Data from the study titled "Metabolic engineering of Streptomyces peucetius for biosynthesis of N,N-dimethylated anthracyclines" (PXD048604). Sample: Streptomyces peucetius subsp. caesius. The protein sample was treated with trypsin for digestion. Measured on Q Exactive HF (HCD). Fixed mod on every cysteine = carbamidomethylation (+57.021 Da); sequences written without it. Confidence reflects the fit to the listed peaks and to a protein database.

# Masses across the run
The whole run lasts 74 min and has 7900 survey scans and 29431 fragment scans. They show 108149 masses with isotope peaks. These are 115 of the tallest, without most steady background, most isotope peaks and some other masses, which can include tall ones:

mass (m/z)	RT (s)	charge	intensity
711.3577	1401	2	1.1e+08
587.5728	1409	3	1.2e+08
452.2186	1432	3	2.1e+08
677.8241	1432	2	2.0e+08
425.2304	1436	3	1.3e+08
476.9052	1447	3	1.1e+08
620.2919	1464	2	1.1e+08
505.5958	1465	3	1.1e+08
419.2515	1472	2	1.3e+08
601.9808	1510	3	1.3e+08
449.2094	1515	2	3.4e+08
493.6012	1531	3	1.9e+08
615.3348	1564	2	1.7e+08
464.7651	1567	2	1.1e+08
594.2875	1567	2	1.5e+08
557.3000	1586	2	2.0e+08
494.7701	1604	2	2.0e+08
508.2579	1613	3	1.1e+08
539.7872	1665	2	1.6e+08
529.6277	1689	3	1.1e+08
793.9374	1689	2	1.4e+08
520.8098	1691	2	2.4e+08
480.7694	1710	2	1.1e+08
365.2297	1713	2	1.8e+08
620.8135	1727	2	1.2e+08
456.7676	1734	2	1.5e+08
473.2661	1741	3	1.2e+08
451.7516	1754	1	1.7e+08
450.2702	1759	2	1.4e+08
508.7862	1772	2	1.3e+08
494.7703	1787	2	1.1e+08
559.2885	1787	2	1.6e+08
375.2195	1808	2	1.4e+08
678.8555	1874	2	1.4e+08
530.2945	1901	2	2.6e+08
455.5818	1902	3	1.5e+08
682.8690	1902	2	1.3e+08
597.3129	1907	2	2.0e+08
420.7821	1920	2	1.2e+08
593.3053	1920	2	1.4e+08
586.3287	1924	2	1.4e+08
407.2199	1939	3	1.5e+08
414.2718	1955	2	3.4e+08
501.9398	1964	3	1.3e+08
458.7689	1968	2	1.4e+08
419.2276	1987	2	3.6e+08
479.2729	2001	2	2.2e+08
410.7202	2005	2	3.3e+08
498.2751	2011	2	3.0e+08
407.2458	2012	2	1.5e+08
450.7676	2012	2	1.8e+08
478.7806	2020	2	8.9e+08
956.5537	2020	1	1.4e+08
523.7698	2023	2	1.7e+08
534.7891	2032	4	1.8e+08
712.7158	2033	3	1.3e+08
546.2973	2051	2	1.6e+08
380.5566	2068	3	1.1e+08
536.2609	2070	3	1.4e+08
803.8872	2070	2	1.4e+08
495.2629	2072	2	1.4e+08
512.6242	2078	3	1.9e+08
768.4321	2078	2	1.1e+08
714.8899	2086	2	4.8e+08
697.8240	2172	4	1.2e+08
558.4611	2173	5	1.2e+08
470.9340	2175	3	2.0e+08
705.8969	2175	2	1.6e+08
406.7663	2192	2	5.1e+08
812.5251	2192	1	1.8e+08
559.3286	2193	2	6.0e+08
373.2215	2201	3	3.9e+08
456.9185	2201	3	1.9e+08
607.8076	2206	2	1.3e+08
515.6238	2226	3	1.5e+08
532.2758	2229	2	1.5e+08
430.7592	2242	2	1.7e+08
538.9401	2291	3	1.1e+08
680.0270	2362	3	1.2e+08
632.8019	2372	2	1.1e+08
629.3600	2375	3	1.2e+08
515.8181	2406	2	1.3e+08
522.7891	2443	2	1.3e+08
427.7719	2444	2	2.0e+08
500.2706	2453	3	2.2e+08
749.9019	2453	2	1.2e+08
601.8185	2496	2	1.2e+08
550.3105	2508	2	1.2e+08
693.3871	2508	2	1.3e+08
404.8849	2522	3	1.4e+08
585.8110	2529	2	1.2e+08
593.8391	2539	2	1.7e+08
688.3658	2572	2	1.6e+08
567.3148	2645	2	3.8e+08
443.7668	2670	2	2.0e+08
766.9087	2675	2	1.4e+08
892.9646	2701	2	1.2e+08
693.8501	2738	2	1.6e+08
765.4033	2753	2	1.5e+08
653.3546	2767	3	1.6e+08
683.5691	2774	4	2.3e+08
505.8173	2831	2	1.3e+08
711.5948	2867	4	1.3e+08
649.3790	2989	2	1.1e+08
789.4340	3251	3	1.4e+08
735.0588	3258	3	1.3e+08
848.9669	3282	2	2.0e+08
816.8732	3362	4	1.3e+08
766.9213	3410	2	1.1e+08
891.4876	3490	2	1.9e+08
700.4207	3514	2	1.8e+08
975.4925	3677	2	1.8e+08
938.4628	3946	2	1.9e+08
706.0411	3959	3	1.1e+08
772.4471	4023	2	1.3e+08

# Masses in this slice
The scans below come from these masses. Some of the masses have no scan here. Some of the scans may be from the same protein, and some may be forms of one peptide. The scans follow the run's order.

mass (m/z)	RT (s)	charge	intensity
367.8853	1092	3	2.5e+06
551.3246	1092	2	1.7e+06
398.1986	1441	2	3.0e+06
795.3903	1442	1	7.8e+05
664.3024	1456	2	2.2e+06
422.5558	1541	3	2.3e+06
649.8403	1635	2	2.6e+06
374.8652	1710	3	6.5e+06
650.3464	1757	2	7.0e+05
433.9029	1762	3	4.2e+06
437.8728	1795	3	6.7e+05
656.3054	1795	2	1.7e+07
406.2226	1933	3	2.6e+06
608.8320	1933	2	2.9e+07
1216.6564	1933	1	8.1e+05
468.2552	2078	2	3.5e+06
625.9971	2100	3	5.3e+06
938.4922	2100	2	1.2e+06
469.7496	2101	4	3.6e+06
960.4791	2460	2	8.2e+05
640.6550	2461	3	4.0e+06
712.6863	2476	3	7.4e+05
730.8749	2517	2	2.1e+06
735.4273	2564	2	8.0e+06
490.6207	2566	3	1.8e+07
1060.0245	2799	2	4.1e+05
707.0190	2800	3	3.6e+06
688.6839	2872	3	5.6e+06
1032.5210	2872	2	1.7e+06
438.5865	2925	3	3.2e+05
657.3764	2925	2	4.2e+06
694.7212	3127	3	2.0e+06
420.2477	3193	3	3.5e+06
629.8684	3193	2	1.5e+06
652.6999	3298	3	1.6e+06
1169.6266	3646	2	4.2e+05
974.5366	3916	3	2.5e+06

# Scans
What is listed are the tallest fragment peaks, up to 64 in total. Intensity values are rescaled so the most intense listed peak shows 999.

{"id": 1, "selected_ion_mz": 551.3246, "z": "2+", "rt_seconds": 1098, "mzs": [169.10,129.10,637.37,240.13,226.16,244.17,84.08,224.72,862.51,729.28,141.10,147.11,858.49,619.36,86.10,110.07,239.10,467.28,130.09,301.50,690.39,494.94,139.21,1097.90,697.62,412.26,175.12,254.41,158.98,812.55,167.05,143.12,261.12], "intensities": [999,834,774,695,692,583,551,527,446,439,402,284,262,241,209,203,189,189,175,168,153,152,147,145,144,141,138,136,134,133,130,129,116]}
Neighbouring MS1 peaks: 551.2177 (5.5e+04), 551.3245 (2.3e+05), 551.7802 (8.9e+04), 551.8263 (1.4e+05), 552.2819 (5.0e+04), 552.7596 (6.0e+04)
Fragment annotation: 147.11 = y1, 244.17 = y2, 412.26 = y4, 637.37 = y7, 862.51 = y9, 467.28 = y10²⁺, 169.10 = b2, 240.13 = b3, 619.36 = b7, 690.39 = b8, 858.49 = b10, 129.10 = y1-H2O, 130.09 = y1-NH3, 226.16 = y2-H2O, 141.10 = a2, 84.08 = Imm-K-NH3
Candidate peptides:
1. PAAPKPGAPAPK (0.99)

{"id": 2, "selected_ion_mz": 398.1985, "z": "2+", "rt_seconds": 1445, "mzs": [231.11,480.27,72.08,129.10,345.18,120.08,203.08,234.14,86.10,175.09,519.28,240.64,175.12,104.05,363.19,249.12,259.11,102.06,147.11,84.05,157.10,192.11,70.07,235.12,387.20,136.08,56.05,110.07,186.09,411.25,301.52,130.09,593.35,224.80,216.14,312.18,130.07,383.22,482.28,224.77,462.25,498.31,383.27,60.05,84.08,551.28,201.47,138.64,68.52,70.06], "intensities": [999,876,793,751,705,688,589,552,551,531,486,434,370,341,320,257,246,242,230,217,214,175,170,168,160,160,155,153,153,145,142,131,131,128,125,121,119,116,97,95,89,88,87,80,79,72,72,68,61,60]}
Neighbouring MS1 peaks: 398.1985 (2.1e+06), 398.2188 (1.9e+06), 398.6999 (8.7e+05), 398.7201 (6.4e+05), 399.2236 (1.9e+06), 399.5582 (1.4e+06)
Fragment annotation: 147.11 = y1, 234.14 = y2, 363.19 = y3, 462.25 = y4, 519.28 = y5, 129.10 = y1-H2O, 130.09 = y1-NH3, 216.14 = y2-H2O, 345.18 = y3-H2O, 259.11 = b2-H2O, 102.06 = a1, 249.12 = a2, 60.05 = Imm-S, 72.08 = Imm-V, 84.05 = Imm-E-H2O, 84.08 = Imm-K-NH3, 120.08 = Imm-F
Candidate peptides:
1. EFGVESK (0.95)

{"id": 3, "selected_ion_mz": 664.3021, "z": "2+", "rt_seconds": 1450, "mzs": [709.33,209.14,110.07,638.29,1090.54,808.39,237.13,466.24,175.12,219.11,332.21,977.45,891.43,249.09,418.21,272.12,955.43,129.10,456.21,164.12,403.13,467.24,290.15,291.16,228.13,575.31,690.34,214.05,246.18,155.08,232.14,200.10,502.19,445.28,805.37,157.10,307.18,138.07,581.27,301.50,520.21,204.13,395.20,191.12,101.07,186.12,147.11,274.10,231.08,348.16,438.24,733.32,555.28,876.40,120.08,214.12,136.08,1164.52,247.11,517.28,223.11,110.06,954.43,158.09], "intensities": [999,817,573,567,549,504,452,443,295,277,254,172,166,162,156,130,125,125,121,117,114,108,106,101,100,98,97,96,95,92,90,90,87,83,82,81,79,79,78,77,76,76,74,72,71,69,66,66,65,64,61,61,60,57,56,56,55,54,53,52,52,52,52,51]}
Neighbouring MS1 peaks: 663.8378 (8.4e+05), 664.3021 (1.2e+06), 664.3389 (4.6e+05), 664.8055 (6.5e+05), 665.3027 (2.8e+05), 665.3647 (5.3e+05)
Fragment annotation: 175.12 = y1, 232.14 = y2, 395.20 = y3, 466.24 = y4, 581.27 = y5, 638.29 = y6, 709.33 = y7, 808.39 = y8, 955.43 = y9, 157.10 = b2, 272.12 = b3, 520.21 = b5, 158.09 = y1-NH3, 891.43 = y9-CH4SO, 1164.52 = y12-CH4SO, 456.21 = b5-CH4SO, 502.19 = b5-H2O, 555.28 = b6-CH4SO, 129.10 = a2, 228.13 = internal VAG, 274.10 = internal GDT, 348.16 = internal TM[Oxidation]V, 136.08 = Imm-Y
Candidate peptides:
1. VGDTM[Oxidation]VAGDAYGR (0.99)
Further peaks fit a co-eluting peptide: HVLTADDEATVR/2 at m/z 663.84, with 237.13 = b2, 575.31 = y5, 690.34 = y6, 805.37 = y7, 876.40 = y8, 977.45 = y9, 1090.54 = y10

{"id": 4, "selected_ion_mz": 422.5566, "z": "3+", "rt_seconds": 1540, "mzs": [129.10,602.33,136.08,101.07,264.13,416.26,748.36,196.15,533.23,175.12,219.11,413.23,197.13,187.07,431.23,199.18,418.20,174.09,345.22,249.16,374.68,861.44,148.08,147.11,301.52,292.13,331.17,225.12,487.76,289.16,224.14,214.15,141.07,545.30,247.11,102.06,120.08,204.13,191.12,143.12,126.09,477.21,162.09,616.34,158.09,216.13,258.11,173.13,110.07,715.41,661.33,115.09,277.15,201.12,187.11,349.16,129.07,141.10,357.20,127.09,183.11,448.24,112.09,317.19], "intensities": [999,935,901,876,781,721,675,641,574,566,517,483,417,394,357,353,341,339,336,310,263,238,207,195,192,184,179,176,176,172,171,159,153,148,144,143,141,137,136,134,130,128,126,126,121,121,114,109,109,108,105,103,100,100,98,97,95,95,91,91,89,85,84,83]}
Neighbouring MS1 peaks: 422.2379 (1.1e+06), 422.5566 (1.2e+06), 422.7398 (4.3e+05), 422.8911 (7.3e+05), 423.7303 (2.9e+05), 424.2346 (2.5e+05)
Fragment annotation: none
Candidate peptides: not identified

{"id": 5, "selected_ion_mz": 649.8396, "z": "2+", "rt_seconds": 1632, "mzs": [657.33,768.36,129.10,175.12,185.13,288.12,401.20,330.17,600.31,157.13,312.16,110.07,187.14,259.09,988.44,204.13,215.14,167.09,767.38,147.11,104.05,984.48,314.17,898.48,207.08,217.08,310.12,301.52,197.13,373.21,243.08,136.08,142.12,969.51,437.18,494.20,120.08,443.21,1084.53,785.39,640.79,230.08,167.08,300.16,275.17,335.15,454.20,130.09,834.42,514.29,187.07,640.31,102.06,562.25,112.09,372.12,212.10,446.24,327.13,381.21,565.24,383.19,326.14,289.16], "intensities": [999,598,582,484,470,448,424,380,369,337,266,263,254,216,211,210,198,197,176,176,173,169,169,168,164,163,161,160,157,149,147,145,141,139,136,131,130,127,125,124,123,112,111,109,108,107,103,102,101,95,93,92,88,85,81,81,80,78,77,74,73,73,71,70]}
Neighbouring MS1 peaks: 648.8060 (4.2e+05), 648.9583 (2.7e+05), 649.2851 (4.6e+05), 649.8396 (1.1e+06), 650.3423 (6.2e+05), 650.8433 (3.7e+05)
Fragment annotation: 147.11 = y1, 204.13 = y2, 275.17 = y3, 446.24 = y5, 600.31 = y7, 657.33 = y8, 785.39 = y9, 898.48 = y10, 969.51 = y11, 1084.53 = y12, 215.14 = b2, 330.17 = b3, 401.20 = b4, 514.29 = b5, 129.10 = y1-H2O, 130.09 = y1-NH3, 640.31 = y8-NH3, 768.36 = y9-NH3, 197.13 = b2-H2O, 312.16 = b3-H2O, 383.19 = b4-H2O, 187.14 = a2, 373.21 = a4, 157.13 = internal AL-CO, 185.13 = internal AL, 187.07 = internal DA, 212.10 = internal GPG, 217.08 = internal TD, 288.12 = internal TDA, 300.16 = internal DAL, 326.14 = internal PGGN
Candidate peptides:
1. LTDALQGPGGNAGK (0.99)

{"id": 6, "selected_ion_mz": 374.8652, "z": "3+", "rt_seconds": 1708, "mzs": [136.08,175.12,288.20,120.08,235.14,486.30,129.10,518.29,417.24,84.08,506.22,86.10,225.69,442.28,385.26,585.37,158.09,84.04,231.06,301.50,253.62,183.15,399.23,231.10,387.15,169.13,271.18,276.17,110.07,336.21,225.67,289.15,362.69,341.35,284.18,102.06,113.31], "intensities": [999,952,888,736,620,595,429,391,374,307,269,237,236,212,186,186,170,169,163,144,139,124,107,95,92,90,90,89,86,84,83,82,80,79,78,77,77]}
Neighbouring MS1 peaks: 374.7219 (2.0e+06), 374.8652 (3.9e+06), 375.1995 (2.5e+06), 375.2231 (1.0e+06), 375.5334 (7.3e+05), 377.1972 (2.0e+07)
Fragment annotation: 175.12 = y1, 288.20 = y2, 417.24 = y3, 518.29 = y4, 276.17 = b2, 506.22 = b4, 253.62 = b4²⁺, 158.09 = y1-NH3, 271.18 = y2-NH3, 399.23 = y3-H2O, 231.06 = internal DD, 231.10 = internal TE, 84.04 = Imm-E-H2O, 84.08 = Imm-K-NH3, 86.10 = Imm-L/I, 102.06 = Imm-E, 120.08 = Imm-F
Candidate peptides:
1. FKDDVTEIR (0.98)

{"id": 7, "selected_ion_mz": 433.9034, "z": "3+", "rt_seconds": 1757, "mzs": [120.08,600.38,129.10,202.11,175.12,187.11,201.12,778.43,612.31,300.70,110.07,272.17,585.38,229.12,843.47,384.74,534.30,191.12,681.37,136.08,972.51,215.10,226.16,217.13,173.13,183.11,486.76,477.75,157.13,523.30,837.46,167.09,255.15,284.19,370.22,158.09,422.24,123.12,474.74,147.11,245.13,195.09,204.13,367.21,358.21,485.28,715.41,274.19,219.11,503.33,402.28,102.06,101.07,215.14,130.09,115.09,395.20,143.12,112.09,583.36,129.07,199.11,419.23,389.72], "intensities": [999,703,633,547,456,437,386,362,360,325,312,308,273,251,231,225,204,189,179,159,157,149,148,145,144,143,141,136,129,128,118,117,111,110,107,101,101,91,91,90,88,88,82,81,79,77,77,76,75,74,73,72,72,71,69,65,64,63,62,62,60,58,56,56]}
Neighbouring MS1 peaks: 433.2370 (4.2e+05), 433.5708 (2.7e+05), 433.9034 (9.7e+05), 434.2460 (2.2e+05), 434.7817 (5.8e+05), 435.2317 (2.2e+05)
Fragment annotation: 175.12 = y1, 274.19 = y2, 402.28 = y3, 503.33 = y4, 600.38 = y5, 300.70 = y5²⁺, 715.41 = y6, 358.21 = y6²⁺, 843.47 = y8, 422.24 = y8²⁺, 972.51 = y9, 486.76 = y9²⁺, 229.12 = b2, 158.09 = y1-NH3, 583.36 = y5-NH3, 477.75 = y9-H2O²⁺, 201.12 = a2, 102.06 = Imm-E, 112.09 = Imm-R-NH3
Candidate peptides:
1. IDVEGADPTKVR (0.99)
Further peaks fit a co-eluting peptide: KSIGHPFVYPR/3 at m/z 434.24, with 272.17 = y2, 523.30 = b5, 534.30 = y4, 681.37 = y5, 778.43 = y6

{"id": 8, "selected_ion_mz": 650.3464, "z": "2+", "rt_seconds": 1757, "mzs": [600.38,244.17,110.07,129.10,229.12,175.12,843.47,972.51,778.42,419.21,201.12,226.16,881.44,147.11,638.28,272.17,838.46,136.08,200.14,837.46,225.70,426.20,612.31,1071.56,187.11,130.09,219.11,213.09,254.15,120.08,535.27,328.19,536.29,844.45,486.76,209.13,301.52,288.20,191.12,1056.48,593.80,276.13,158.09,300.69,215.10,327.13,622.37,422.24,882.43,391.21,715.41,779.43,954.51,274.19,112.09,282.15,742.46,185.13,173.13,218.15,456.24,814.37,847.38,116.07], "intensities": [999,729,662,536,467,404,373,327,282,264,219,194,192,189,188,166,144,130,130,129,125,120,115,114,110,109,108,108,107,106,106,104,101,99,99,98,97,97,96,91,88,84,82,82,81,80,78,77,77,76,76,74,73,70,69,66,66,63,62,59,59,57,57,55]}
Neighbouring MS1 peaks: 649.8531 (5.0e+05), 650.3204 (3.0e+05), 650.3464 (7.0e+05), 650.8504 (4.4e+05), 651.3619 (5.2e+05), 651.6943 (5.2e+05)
Same neutral mass as scan 7, in a different charge state and at about the same time. Recurring here: that scan's y1, y2, y5, y6, y8, y8²⁺, y9 and y9²⁺.
Fragment annotation: 175.12 = y1, 274.19 = y2, 600.38 = y5, 715.41 = y6, 843.47 = y8, 422.24 = y8²⁺, 972.51 = y9, 486.76 = y9²⁺, 1071.56 = y10, 536.29 = y10²⁺, 593.80 = y11²⁺, 229.12 = b2, 328.19 = b3, 158.09 = y1-NH3, 954.51 = y9-H2O, 201.12 = a2, 112.09 = Imm-R-NH3
Candidate peptides:
1. IDVEGADPTKVR (0.90)

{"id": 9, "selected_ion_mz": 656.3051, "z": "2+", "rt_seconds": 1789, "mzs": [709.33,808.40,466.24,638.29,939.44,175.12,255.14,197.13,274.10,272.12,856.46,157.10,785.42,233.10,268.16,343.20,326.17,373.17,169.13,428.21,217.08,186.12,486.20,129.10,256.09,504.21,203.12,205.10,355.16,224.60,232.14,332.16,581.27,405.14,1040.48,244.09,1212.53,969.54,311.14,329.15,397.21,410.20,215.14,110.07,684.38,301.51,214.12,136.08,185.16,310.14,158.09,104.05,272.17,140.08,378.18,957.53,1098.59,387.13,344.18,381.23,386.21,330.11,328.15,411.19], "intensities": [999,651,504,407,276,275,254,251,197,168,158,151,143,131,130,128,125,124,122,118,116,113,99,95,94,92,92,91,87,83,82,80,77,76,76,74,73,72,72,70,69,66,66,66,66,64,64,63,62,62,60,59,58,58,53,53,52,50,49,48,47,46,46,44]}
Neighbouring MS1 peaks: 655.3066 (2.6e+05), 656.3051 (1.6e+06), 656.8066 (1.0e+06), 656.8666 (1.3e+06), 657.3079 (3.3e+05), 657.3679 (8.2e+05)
Compared with scan 3, the neutral mass is about 15.99 Da lighter. The peaks in common include scan 3's b3, y1, y2, y4, y5, y6, y7 and y8. Moved by the same mass: that scan's b5 to 504.21, y9 to 939.44.
Fragment annotation: 175.12 = y1, 232.14 = y2, 466.24 = y4, 581.27 = y5, 638.29 = y6, 709.33 = y7, 808.40 = y8, 939.44 = y9, 1040.48 = y10, 1212.53 = y12, 157.10 = b2, 272.12 = b3, 373.17 = b4, 504.21 = b5, 158.09 = y1-NH3, 378.18 = y3-NH3, 311.14 = y6-NH3²⁺, 486.20 = b5-H2O, 129.10 = a2, 205.10 = internal TM-CO, 217.08 = internal DT, 233.10 = internal TM, 244.09 = internal AGD, 256.09 = internal GDT-H2O, 274.10 = internal GDT, 332.16 = internal TMV, 405.14 = internal GDTM, 104.05 = Imm-M, 136.08 = Imm-Y
Candidate peptides:
1. VGDTMVAGDAYGR (0.99)

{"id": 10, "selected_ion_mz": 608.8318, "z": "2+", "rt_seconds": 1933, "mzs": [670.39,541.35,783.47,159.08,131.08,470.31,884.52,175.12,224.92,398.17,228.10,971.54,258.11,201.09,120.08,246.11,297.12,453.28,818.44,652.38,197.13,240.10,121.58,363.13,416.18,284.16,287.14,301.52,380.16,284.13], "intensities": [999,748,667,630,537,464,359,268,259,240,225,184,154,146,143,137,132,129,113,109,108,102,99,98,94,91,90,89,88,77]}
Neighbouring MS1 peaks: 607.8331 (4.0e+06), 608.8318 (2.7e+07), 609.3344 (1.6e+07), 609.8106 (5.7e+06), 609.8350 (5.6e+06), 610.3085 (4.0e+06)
Fragment annotation: 175.12 = y1, 470.31 = y4, 541.35 = y5, 670.39 = y6, 783.47 = y7, 884.52 = y8, 971.54 = y9, 159.08 = b2, 246.11 = b3, 453.28 = y4-NH3, 652.38 = y6-H2O, 228.10 = b3-H2O, 416.18 = b5-H2O, 131.08 = a2, 197.13 = internal PV, 201.09 = internal EA
Candidate peptides:
1. SASSTIEAPVVR (0.99)

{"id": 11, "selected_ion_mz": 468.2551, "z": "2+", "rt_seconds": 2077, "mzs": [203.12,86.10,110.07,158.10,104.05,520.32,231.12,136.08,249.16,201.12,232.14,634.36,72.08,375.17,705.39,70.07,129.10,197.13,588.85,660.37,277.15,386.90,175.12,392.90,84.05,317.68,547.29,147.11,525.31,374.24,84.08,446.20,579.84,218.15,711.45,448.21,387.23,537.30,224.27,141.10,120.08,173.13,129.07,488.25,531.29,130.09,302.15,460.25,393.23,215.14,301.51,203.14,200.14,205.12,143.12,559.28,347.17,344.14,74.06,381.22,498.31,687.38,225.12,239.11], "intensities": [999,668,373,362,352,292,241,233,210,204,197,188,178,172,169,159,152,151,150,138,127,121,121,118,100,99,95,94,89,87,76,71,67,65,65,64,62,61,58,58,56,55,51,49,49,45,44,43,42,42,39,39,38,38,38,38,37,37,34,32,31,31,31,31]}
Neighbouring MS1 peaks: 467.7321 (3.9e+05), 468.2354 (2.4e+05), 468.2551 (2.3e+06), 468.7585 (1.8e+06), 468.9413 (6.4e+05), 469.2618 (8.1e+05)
Fragment annotation: 147.11 = y1, 374.24 = y3, 537.30 = y4, 634.36 = y5, 317.68 = y5²⁺, 705.39 = y6, 231.12 = b2, 302.15 = b3, 129.10 = y1-H2O, 130.09 = y1-NH3, 203.12 = a2, 375.17 = internal PYN, 446.20 = internal APYN, 488.25 = internal PYNI, 70.07 = Imm-P, 72.08 = Imm-V, 84.08 = Imm-K-NH3, 86.10 = Imm-L/I, 104.05 = Imm-M, 136.08 = Imm-Y
Candidate peptides:
1. MVAPYNIK (0.99)

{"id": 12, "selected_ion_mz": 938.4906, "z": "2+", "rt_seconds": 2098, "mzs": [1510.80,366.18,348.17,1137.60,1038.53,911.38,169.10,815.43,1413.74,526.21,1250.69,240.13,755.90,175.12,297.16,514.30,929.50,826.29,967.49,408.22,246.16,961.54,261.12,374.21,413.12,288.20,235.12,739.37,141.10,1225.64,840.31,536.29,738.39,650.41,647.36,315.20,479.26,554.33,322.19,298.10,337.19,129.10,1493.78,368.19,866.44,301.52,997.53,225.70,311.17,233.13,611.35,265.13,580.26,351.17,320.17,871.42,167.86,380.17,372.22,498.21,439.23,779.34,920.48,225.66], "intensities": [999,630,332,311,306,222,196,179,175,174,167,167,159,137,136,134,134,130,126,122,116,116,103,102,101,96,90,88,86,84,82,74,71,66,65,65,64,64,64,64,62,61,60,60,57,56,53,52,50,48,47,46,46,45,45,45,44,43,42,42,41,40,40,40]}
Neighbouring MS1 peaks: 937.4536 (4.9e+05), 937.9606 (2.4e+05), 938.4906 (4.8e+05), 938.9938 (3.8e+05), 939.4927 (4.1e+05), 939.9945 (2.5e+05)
Fragment annotation: 175.12 = y1, 288.20 = y2, 514.30 = y4, 738.39 = y6, 866.44 = y7, 967.49 = y8, 1038.53 = y9, 1137.60 = y10, 1250.69 = y11, 1413.74 = y12, 1510.80 = y13, 755.90 = y13²⁺, 366.18 = b3, 739.37 = b6, 1225.64 = b11, 1493.78 = y13-NH3, 815.43 = y14-H2O²⁺, 348.17 = b3-H2O, 929.50 = precursor-H2O²⁺, 233.13 = internal PY-CO, 235.12 = internal HP, 261.12 = internal PY, 374.21 = internal PYL
Candidate peptides:
1. EVHPYLVATQSHPELR (0.99)

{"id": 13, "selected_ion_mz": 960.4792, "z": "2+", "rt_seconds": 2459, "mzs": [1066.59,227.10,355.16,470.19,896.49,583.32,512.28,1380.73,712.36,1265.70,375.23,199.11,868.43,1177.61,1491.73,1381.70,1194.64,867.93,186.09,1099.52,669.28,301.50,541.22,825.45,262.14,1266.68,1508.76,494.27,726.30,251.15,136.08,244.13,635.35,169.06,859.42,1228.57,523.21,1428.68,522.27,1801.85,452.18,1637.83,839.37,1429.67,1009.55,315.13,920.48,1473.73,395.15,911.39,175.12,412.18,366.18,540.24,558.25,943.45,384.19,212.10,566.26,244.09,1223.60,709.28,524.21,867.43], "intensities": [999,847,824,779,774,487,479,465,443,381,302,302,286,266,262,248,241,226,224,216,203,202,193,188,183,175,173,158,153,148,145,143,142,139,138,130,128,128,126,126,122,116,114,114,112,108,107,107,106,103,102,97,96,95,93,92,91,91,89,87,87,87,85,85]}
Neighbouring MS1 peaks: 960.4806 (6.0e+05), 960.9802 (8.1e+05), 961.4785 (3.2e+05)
Fragment annotation: 262.14 = y2, 375.23 = y3, 512.28 = y4, 583.32 = y5, 712.36 = y6, 825.45 = y7, 896.49 = y8, 1009.55 = y9, 1066.59 = y10, 1194.64 = y11, 1265.70 = y12, 1380.73 = y13, 1508.76 = y14, 1637.83 = y15, 867.93 = y16²⁺, 186.09 = b2, 412.18 = b4, 540.24 = b5, 726.30 = b7, 911.39 = b9, 244.13 = y2-H2O, 494.27 = y4-H2O, 1177.61 = y11-NH3, 1491.73 = y14-NH3, 859.42 = y16-NH3²⁺, 169.06 = b2-NH3, 395.15 = b4-NH3, 523.21 = b5-NH3, 709.28 = b7-NH3, 384.19 = a4, 199.11 = internal PE-CO, 212.10 = internal NP, 227.10 = internal PE, 244.09 = internal QD, 251.15 = internal HL, 315.13 = internal QDA, 355.16 = internal PEQ, 366.18 = internal HLD, 470.19 = internal PEQD, 541.22 = internal PEQDA, 669.28 = internal PEQDAQ, 868.43 = y16²⁺ 13C
Candidate peptides:
1. ANPEQDAQGIAIEAHLDK (0.99)

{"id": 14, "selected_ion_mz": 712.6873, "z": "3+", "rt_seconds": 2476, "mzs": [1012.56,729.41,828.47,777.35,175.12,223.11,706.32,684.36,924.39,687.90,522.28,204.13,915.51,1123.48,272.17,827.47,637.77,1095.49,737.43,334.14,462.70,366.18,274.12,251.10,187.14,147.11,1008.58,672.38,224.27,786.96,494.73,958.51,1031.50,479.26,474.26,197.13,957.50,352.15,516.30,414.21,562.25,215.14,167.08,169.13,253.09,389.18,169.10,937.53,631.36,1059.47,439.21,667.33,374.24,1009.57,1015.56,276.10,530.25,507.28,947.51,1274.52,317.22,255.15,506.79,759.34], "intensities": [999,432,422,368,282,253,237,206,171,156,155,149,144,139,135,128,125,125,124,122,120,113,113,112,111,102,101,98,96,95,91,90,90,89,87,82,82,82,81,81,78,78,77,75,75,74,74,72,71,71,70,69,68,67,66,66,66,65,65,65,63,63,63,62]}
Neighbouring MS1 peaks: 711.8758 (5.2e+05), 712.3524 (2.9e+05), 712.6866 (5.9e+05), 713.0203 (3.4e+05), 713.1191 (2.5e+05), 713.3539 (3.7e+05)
Fragment annotation: 175.12 = y1, 272.17 = y2, 516.30 = y4, 672.38 = y6, 729.41 = y7, 828.47 = y8, 915.51 = y9, 1012.56 = y10, 506.79 = y10²⁺, 414.21 = b3, 706.32 = b5, 777.35 = b6, 389.18 = b6²⁺, 924.39 = b7, 462.70 = b7²⁺, 1123.48 = b9, 562.25 = b9²⁺, 255.15 = y2-NH3, 759.34 = b6-H2O, 1095.49 = a9, 169.10 = internal AP, 276.10 = internal M[Oxidation]Q, 507.28 = y10²⁺ 13C
Candidate peptides:
1. RQEYEAM[Oxidation]QAPSVGGVMLPR isolated at M+1 (0.99)

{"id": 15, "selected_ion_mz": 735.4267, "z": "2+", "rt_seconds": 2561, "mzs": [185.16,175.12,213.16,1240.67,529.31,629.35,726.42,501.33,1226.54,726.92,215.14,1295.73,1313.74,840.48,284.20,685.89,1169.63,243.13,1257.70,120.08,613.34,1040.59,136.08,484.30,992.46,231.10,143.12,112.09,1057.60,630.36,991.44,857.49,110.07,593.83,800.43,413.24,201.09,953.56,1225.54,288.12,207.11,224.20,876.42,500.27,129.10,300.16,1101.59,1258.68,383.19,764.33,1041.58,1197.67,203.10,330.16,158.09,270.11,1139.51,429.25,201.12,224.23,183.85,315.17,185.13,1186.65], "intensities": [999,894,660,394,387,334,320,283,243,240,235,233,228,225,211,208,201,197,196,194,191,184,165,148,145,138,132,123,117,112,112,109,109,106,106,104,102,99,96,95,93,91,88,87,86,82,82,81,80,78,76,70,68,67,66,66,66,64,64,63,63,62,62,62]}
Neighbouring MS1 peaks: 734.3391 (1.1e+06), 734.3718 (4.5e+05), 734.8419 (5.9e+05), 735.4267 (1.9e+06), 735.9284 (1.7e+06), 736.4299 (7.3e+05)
Fragment annotation: 175.12 = y1, 501.33 = y4, 630.36 = y5, 857.49 = y7, 429.25 = y7²⁺, 1057.60 = y9, 529.31 = y9²⁺, 1186.65 = y10, 593.83 = y10²⁺, 1257.70 = y11, 629.35 = y11²⁺, 685.89 = y12²⁺, 213.16 = b2, 284.20 = b3, 413.24 = b4, 500.27 = b5, 840.48 = b8, 1295.73 = b12, 158.09 = y1-NH3, 484.30 = y4-NH3, 953.56 = y8-NH3, 1040.59 = y9-NH3, 1169.63 = y10-NH3, 1240.67 = y11-NH3, 185.16 = a2, 726.42 = precursor-H2O²⁺, 726.92 = precursor-NH3²⁺, 185.13 = internal IA, 201.09 = internal AE, 201.12 = internal SL, 215.14 = internal IE-CO, 243.13 = internal IE, 270.11 = internal AES-H2O, 288.12 = internal AES, 300.16 = internal IEG, 315.17 = internal SLN, 330.16 = internal ESL, 112.09 = Imm-R-NH3
Candidate peptides:
1. VIAESLNIEGLRR (0.99)

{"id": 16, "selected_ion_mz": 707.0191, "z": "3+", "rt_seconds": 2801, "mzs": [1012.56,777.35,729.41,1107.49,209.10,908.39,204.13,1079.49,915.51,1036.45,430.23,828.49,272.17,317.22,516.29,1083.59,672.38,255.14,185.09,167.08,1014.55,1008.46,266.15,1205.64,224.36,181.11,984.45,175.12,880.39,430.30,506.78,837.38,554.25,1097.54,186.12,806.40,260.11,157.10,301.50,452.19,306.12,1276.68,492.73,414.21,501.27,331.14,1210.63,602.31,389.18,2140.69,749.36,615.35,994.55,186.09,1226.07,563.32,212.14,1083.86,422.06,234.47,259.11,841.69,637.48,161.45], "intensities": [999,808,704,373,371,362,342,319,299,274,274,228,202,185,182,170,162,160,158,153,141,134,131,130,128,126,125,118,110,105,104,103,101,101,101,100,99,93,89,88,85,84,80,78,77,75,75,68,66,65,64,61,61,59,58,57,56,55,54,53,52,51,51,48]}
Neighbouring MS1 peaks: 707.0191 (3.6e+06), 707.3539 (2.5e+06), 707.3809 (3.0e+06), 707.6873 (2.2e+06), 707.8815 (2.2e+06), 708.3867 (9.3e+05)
Fragment annotation: 175.12 = y1, 272.17 = y2, 516.29 = y4, 615.35 = y5, 672.38 = y6, 729.41 = y7, 828.49 = y8, 915.51 = y9, 1012.56 = y10, 506.78 = y10²⁺, 1083.59 = y11, 414.21 = b3, 777.35 = b6, 389.18 = b6²⁺, 908.39 = b7, 1036.45 = b8, 1107.49 = b9, 554.25 = b9²⁺, 255.14 = y2-NH3, 994.55 = y10-H2O, 749.36 = a6, 1008.46 = a8, 1079.49 = a9, 157.10 = internal VG, 167.08 = internal PS-H2O, 185.09 = internal PS, 260.11 = internal MQ, 331.14 = internal AMQ
Candidate peptides:
1. RQEYEAMQAPSVGGVMLPR (0.99)
Further peaks fit a co-eluting peptide: HADQLSANFLLGK/2 at m/z 707.38, with 204.13 = y2, 209.10 = b2, 317.22 = y3, 452.19 = b4, 984.45 = b9, 1097.54 = b10

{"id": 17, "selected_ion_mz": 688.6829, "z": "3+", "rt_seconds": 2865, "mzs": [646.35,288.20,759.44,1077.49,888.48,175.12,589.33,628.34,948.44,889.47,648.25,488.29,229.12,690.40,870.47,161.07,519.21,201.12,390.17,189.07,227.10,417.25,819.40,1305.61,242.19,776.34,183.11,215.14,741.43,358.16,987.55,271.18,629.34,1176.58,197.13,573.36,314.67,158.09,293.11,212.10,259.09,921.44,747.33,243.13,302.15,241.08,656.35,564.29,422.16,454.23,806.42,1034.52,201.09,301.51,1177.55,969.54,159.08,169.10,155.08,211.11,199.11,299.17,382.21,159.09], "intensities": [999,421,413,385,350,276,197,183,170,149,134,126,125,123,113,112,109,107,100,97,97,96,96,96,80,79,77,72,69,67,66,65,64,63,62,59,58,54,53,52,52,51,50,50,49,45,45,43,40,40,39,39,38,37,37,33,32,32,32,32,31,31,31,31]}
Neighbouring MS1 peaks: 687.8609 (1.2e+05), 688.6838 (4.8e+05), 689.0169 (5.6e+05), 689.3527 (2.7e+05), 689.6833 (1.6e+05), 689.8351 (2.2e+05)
Fragment annotation: 175.12 = y1, 288.20 = y2, 417.25 = y3, 488.29 = y4, 589.33 = y5, 646.35 = y6, 759.44 = y7, 888.48 = y8, 987.55 = y9, 189.07 = b2, 302.15 = b3, 656.35 = b6, 819.40 = b7, 948.44 = b8, 1077.49 = b9, 1176.58 = b10, 1305.61 = b11, 158.09 = y1-NH3, 271.18 = y2-NH3, 628.34 = y6-H2O, 629.34 = y6-NH3, 314.67 = y6-H2O²⁺, 741.43 = y7-H2O, 870.47 = y8-H2O, 969.54 = y9-H2O, 161.07 = a2, 159.08 = internal GT, 199.11 = internal PE-CO, 201.09 = internal AE, 201.12 = internal EV-CO, 211.11 = internal EV-H2O, 215.14 = internal EL-CO, 227.10 = internal PE, 229.12 = internal EV, 241.08 = internal EE-H2O, 242.19 = internal LK, 243.13 = internal EL, 259.09 = internal EE, 293.11 = internal EY, 358.16 = internal EEV, 390.17 = internal PEY, 422.16 = internal EYE, 519.21 = internal PEYE, 648.25 = internal PEYEE, 747.33 = internal PEYEEV
Candidate peptides:
1. GMLKPEYEEVELGTAEIR (0.99)

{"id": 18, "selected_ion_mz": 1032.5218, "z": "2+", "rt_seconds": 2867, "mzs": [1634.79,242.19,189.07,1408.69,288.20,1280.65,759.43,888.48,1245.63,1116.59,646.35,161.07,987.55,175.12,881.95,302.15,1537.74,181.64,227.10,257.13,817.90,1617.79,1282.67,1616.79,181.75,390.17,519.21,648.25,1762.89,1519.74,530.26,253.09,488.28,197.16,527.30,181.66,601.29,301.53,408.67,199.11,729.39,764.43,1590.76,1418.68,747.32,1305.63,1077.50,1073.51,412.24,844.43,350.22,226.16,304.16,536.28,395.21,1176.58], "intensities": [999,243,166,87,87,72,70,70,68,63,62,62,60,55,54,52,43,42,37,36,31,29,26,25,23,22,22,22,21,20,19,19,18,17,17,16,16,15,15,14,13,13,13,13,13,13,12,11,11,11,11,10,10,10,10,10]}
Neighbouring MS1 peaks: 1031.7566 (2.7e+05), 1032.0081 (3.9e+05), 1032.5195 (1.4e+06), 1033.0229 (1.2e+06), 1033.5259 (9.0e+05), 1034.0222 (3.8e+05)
Same neutral mass as scan 17, at another charge and at about the same time. Shared peaks include scan 17's b9, y1, y2, y4, y6, y7, y8 and y9.
Fragment annotation: 175.12 = y1, 288.20 = y2, 488.28 = y4, 646.35 = y6, 759.43 = y7, 888.48 = y8, 987.55 = y9, 1116.59 = y10, 1245.63 = y11, 1408.69 = y12, 1537.74 = y13, 1634.79 = y14, 817.90 = y14²⁺, 1762.89 = y15, 881.95 = y15²⁺, 189.07 = b2, 302.15 = b3, 527.30 = b5, 1077.50 = b9, 1519.74 = y13-H2O, 1616.79 = y14-H2O, 412.24 = b4-H2O, 161.07 = a2, 199.11 = internal PE-CO, 226.16 = internal KP, 227.10 = internal PE, 242.19 = internal LK, 390.17 = internal PEY, 519.21 = internal PEYE, 648.25 = internal PEYEE, 747.32 = internal PEYEEV, 1617.79 = y14-H2O 13C
Candidate peptides:
1. GMLKPEYEEVELGTAEIR (0.99)

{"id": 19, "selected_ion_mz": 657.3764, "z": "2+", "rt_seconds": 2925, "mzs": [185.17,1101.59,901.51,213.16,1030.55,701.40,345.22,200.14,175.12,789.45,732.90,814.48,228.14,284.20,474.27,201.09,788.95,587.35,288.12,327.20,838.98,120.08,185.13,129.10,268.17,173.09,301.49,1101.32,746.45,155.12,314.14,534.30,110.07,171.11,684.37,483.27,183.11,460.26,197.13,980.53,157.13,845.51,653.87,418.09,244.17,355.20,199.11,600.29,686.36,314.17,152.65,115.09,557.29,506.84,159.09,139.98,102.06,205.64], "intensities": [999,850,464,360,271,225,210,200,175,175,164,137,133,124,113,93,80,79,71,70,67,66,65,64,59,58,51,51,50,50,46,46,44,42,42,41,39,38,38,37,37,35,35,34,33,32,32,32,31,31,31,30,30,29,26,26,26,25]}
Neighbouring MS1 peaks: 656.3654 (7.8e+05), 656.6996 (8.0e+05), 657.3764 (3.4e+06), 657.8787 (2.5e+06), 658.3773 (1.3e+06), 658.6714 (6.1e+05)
Against scan 15, the neutral mass is about 156.10 Da lighter. The peaks in common include scan 15's b2, b3 and y1. Moved by the same mass: that scan's y4 to 345.22 (y3 here), y5 to 474.27 (y4 here), y7 to 701.40 (y6 here), y9 to 901.51 (y8 here), y10 to 1030.55 (y9 here).
Fragment annotation: 175.12 = y1, 345.22 = y3, 474.27 = y4, 587.35 = y5, 701.40 = y6, 814.48 = y7, 901.51 = y8, 1030.55 = y9, 1101.59 = y10, 213.16 = b2, 284.20 = b3, 684.37 = y6-NH3, 185.17 = a2, 157.13 = internal IA-CO, 171.11 = internal GL, 173.09 = internal AE-CO, 185.13 = internal IA, 200.14 = internal LN-CO, 201.09 = internal AE, 228.14 = internal LN, 288.12 = internal AES, 314.17 = internal IAE, 102.06 = Imm-E
Candidate peptides:
1. VIAESLNIEGLR (0.99)

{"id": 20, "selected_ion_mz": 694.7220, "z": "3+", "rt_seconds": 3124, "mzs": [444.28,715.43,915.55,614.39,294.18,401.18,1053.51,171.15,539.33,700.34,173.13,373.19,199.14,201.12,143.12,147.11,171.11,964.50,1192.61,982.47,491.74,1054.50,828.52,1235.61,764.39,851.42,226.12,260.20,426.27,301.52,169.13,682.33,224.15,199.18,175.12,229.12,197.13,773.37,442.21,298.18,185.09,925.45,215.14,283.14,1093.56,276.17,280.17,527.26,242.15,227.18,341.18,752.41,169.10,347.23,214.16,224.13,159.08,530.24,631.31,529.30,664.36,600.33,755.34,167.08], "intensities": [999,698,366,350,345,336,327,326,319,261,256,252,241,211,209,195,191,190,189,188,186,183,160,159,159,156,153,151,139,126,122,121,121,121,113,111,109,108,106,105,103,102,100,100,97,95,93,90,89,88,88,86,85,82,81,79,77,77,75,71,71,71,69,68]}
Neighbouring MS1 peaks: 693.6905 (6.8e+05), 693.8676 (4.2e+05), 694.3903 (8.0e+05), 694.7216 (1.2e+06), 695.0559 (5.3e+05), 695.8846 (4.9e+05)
Fragment annotation: 147.11 = y1, 260.20 = y2, 347.23 = y3, 444.28 = y4, 614.39 = y6, 715.43 = y7, 828.52 = y8, 915.55 = y9, 171.11 = b2, 242.15 = b3, 700.34 = b7, 925.45 = b9, 982.47 = b10, 491.74 = b10²⁺, 1053.51 = b11, 527.26 = b11²⁺, 426.27 = y4-H2O, 682.33 = b7-H2O, 1235.61 = b13-H2O, 143.12 = a2, 214.16 = a3, 159.08 = internal GT, 167.08 = internal PS-H2O, 173.13 = internal LS-CO, 185.09 = internal PS, 197.13 = internal IT-H2O, 201.12 = internal LS, 215.14 = internal IT, 226.12 = internal PQ, 280.17 = internal LPS-H2O, 283.14 = internal PQG, 298.18 = internal LPS
Candidate peptides:
1. AVAYHGTPQGALSITGLPSLK isolated at M+1 (0.99)

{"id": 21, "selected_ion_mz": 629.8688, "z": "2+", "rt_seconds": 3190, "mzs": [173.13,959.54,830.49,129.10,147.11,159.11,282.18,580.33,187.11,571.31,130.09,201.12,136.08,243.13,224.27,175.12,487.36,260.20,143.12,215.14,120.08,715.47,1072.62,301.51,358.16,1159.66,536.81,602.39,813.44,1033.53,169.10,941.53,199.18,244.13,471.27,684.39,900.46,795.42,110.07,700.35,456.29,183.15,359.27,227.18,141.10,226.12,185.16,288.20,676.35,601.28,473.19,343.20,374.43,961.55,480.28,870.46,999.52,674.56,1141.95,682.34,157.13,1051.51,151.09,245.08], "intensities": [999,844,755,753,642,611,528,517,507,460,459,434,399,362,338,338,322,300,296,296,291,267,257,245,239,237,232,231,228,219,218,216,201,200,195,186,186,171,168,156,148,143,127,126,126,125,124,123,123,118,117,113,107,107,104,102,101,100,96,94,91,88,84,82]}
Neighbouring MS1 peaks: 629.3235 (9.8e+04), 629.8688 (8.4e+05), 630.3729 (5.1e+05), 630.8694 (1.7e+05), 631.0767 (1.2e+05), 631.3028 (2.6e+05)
Fragment annotation: 147.11 = y1, 260.20 = y2, 359.27 = y3, 487.36 = y4, 602.39 = y5, 715.47 = y6, 830.49 = y7, 959.54 = y8, 480.28 = y8²⁺, 1072.62 = y9, 536.81 = y9²⁺, 1159.66 = y10, 580.33 = y10²⁺, 187.11 = b2, 900.46 = b8, 999.52 = b9, 129.10 = y1-H2O, 130.09 = y1-NH3, 941.53 = y8-H2O, 471.27 = y8-H2O²⁺, 169.10 = b2-H2O, 282.18 = b3-H2O, 159.11 = a2, 173.13 = internal SL-CO, 201.12 = internal SL, 215.14 = internal LE-CO, 243.13 = internal LE, 244.13 = internal DK, 343.20 = internal DKV, 358.16 = internal LED, 473.19 = internal EDLD
Candidate peptides:
1. VSLEDLDKVLK (0.99)

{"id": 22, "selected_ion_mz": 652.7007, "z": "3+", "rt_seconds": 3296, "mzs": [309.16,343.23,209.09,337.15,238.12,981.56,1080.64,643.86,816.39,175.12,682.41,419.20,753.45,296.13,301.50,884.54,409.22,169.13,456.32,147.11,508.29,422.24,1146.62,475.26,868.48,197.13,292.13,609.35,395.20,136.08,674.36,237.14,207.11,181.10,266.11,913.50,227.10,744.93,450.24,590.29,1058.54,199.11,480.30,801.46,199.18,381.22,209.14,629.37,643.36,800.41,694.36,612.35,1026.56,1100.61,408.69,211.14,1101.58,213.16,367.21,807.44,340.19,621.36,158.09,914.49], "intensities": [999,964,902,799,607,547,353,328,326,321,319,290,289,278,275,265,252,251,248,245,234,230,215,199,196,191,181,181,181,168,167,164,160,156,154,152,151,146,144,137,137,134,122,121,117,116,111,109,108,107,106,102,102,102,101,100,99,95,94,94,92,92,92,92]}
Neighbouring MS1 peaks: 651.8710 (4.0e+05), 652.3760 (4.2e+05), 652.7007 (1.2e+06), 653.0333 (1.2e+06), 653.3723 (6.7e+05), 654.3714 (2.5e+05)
Fragment annotation: none
Candidate peptides: no reliable match

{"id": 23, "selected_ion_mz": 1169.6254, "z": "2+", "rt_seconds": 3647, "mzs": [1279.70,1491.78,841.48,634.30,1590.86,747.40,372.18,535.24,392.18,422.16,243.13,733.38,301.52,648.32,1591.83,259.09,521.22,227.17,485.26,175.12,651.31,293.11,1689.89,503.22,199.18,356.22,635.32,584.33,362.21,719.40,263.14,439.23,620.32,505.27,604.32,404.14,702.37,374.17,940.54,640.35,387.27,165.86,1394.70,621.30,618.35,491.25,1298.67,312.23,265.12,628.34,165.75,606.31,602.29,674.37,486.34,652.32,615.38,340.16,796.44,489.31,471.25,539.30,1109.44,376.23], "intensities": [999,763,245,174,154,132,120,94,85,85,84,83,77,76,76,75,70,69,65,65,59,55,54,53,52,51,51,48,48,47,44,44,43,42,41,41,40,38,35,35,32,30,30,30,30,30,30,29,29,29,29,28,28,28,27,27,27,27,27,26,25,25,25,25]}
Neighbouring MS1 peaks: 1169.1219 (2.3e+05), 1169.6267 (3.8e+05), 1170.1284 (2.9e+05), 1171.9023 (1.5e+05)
Fragment annotation: 175.12 = y1, 387.27 = y3, 486.34 = y4, 615.38 = y5, 841.48 = y7, 940.54 = y8, 1279.70 = y11, 640.35 = y11²⁺, 1491.78 = y13, 1590.86 = y14, 227.17 = b2, 356.22 = b3, 485.26 = b4, 648.32 = b5, 747.40 = b6, 199.18 = a2, 243.13 = internal LE, 259.09 = internal EE, 263.14 = internal YV, 265.12 = internal EY-CO, 293.11 = internal EY, 312.23 = internal VLV, 340.16 = internal PQN, 362.21 = internal YVV, 372.18 = internal LEE, 374.17 = internal EYV-H2O, 392.18 = internal EYV, 404.14 = internal EEY-H2O, 422.16 = internal EEY, 439.23 = internal PQNV, 471.25 = internal EEVL, 491.25 = internal EYVV, 521.22 = internal EEYV, 535.24 = internal LEEY, 651.31 = internal PDPQNV
Candidate peptides:
1. ILEEYVVPDPQNVPEEVLVR isolated at M+1 (0.99)

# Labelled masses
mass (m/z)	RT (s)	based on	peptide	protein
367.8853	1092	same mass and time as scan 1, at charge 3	PAAPKPGAPAPK	infB
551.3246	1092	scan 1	PAAPKPGAPAPK	infB
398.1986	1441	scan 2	EFGVESK	infB
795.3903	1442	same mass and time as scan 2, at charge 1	EFGVESK	infB
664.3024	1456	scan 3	VGDTM[Oxidation]VAGDAYGR	infB
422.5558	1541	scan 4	unknown	-
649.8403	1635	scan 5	LTDALQGPGGNAGK	infB
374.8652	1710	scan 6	FKDDVTEIR	infB
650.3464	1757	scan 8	IDVEGADPTKVR	infB
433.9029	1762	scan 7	IDVEGADPTKVR	infB
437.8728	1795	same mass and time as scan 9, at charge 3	VGDTMVAGDAYGR	infB
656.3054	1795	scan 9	VGDTMVAGDAYGR	infB
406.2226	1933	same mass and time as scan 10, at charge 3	SASSTIEAPVVR	infB
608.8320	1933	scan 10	SASSTIEAPVVR	infB
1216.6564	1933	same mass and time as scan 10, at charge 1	SASSTIEAPVVR	infB
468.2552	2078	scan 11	MVAPYNIK	-
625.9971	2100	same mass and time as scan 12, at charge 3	EVHPYLVATQSHPELR	-
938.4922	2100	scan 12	EVHPYLVATQSHPELR	-
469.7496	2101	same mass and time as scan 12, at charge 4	EVHPYLVATQSHPELR	-
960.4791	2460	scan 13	ANPEQDAQGIAIEAHLDK	infB
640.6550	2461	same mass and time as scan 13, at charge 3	ANPEQDAQGIAIEAHLDK	infB
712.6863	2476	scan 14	RQEYEAM[Oxidation]QAPSVGGVMLPR isolated at M+1	infB
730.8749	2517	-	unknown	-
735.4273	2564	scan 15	VIAESLNIEGLRR	infB
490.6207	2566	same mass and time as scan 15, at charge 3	VIAESLNIEGLRR	infB
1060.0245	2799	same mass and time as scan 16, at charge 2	RQEYEAMQAPSVGGVMLPR	infB
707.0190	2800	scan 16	RQEYEAMQAPSVGGVMLPR	infB
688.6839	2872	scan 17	GMLKPEYEEVELGTAEIR	infB
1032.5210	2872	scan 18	GMLKPEYEEVELGTAEIR	infB
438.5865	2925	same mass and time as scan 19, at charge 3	VIAESLNIEGLR	infB
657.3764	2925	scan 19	VIAESLNIEGLR	infB
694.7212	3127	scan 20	AVAYHGTPQGALSITGLPSLK isolated at M+1	-
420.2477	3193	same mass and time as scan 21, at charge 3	VSLEDLDKVLK	infB
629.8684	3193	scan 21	VSLEDLDKVLK	infB
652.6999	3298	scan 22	unknown	-
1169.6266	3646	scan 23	ILEEYVVPDPQNVPEEVLVR isolated at M+1	-
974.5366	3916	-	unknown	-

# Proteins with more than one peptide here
- Scans 1, 2, 3, 5, 6, 7, 8, 9, 10, 13, 14, 15, 16, 17, 18, 19 and 21: 13 peptides of Translation initiation factor IF-2 (infB, A0ABY6IDD9). These scans cover residues 12-18, 33-44, 46-59, 86-97, 407-425, 633-644, 693-710, 727-739, 807-817, 920-937 and 972-993 of its 1025 residues.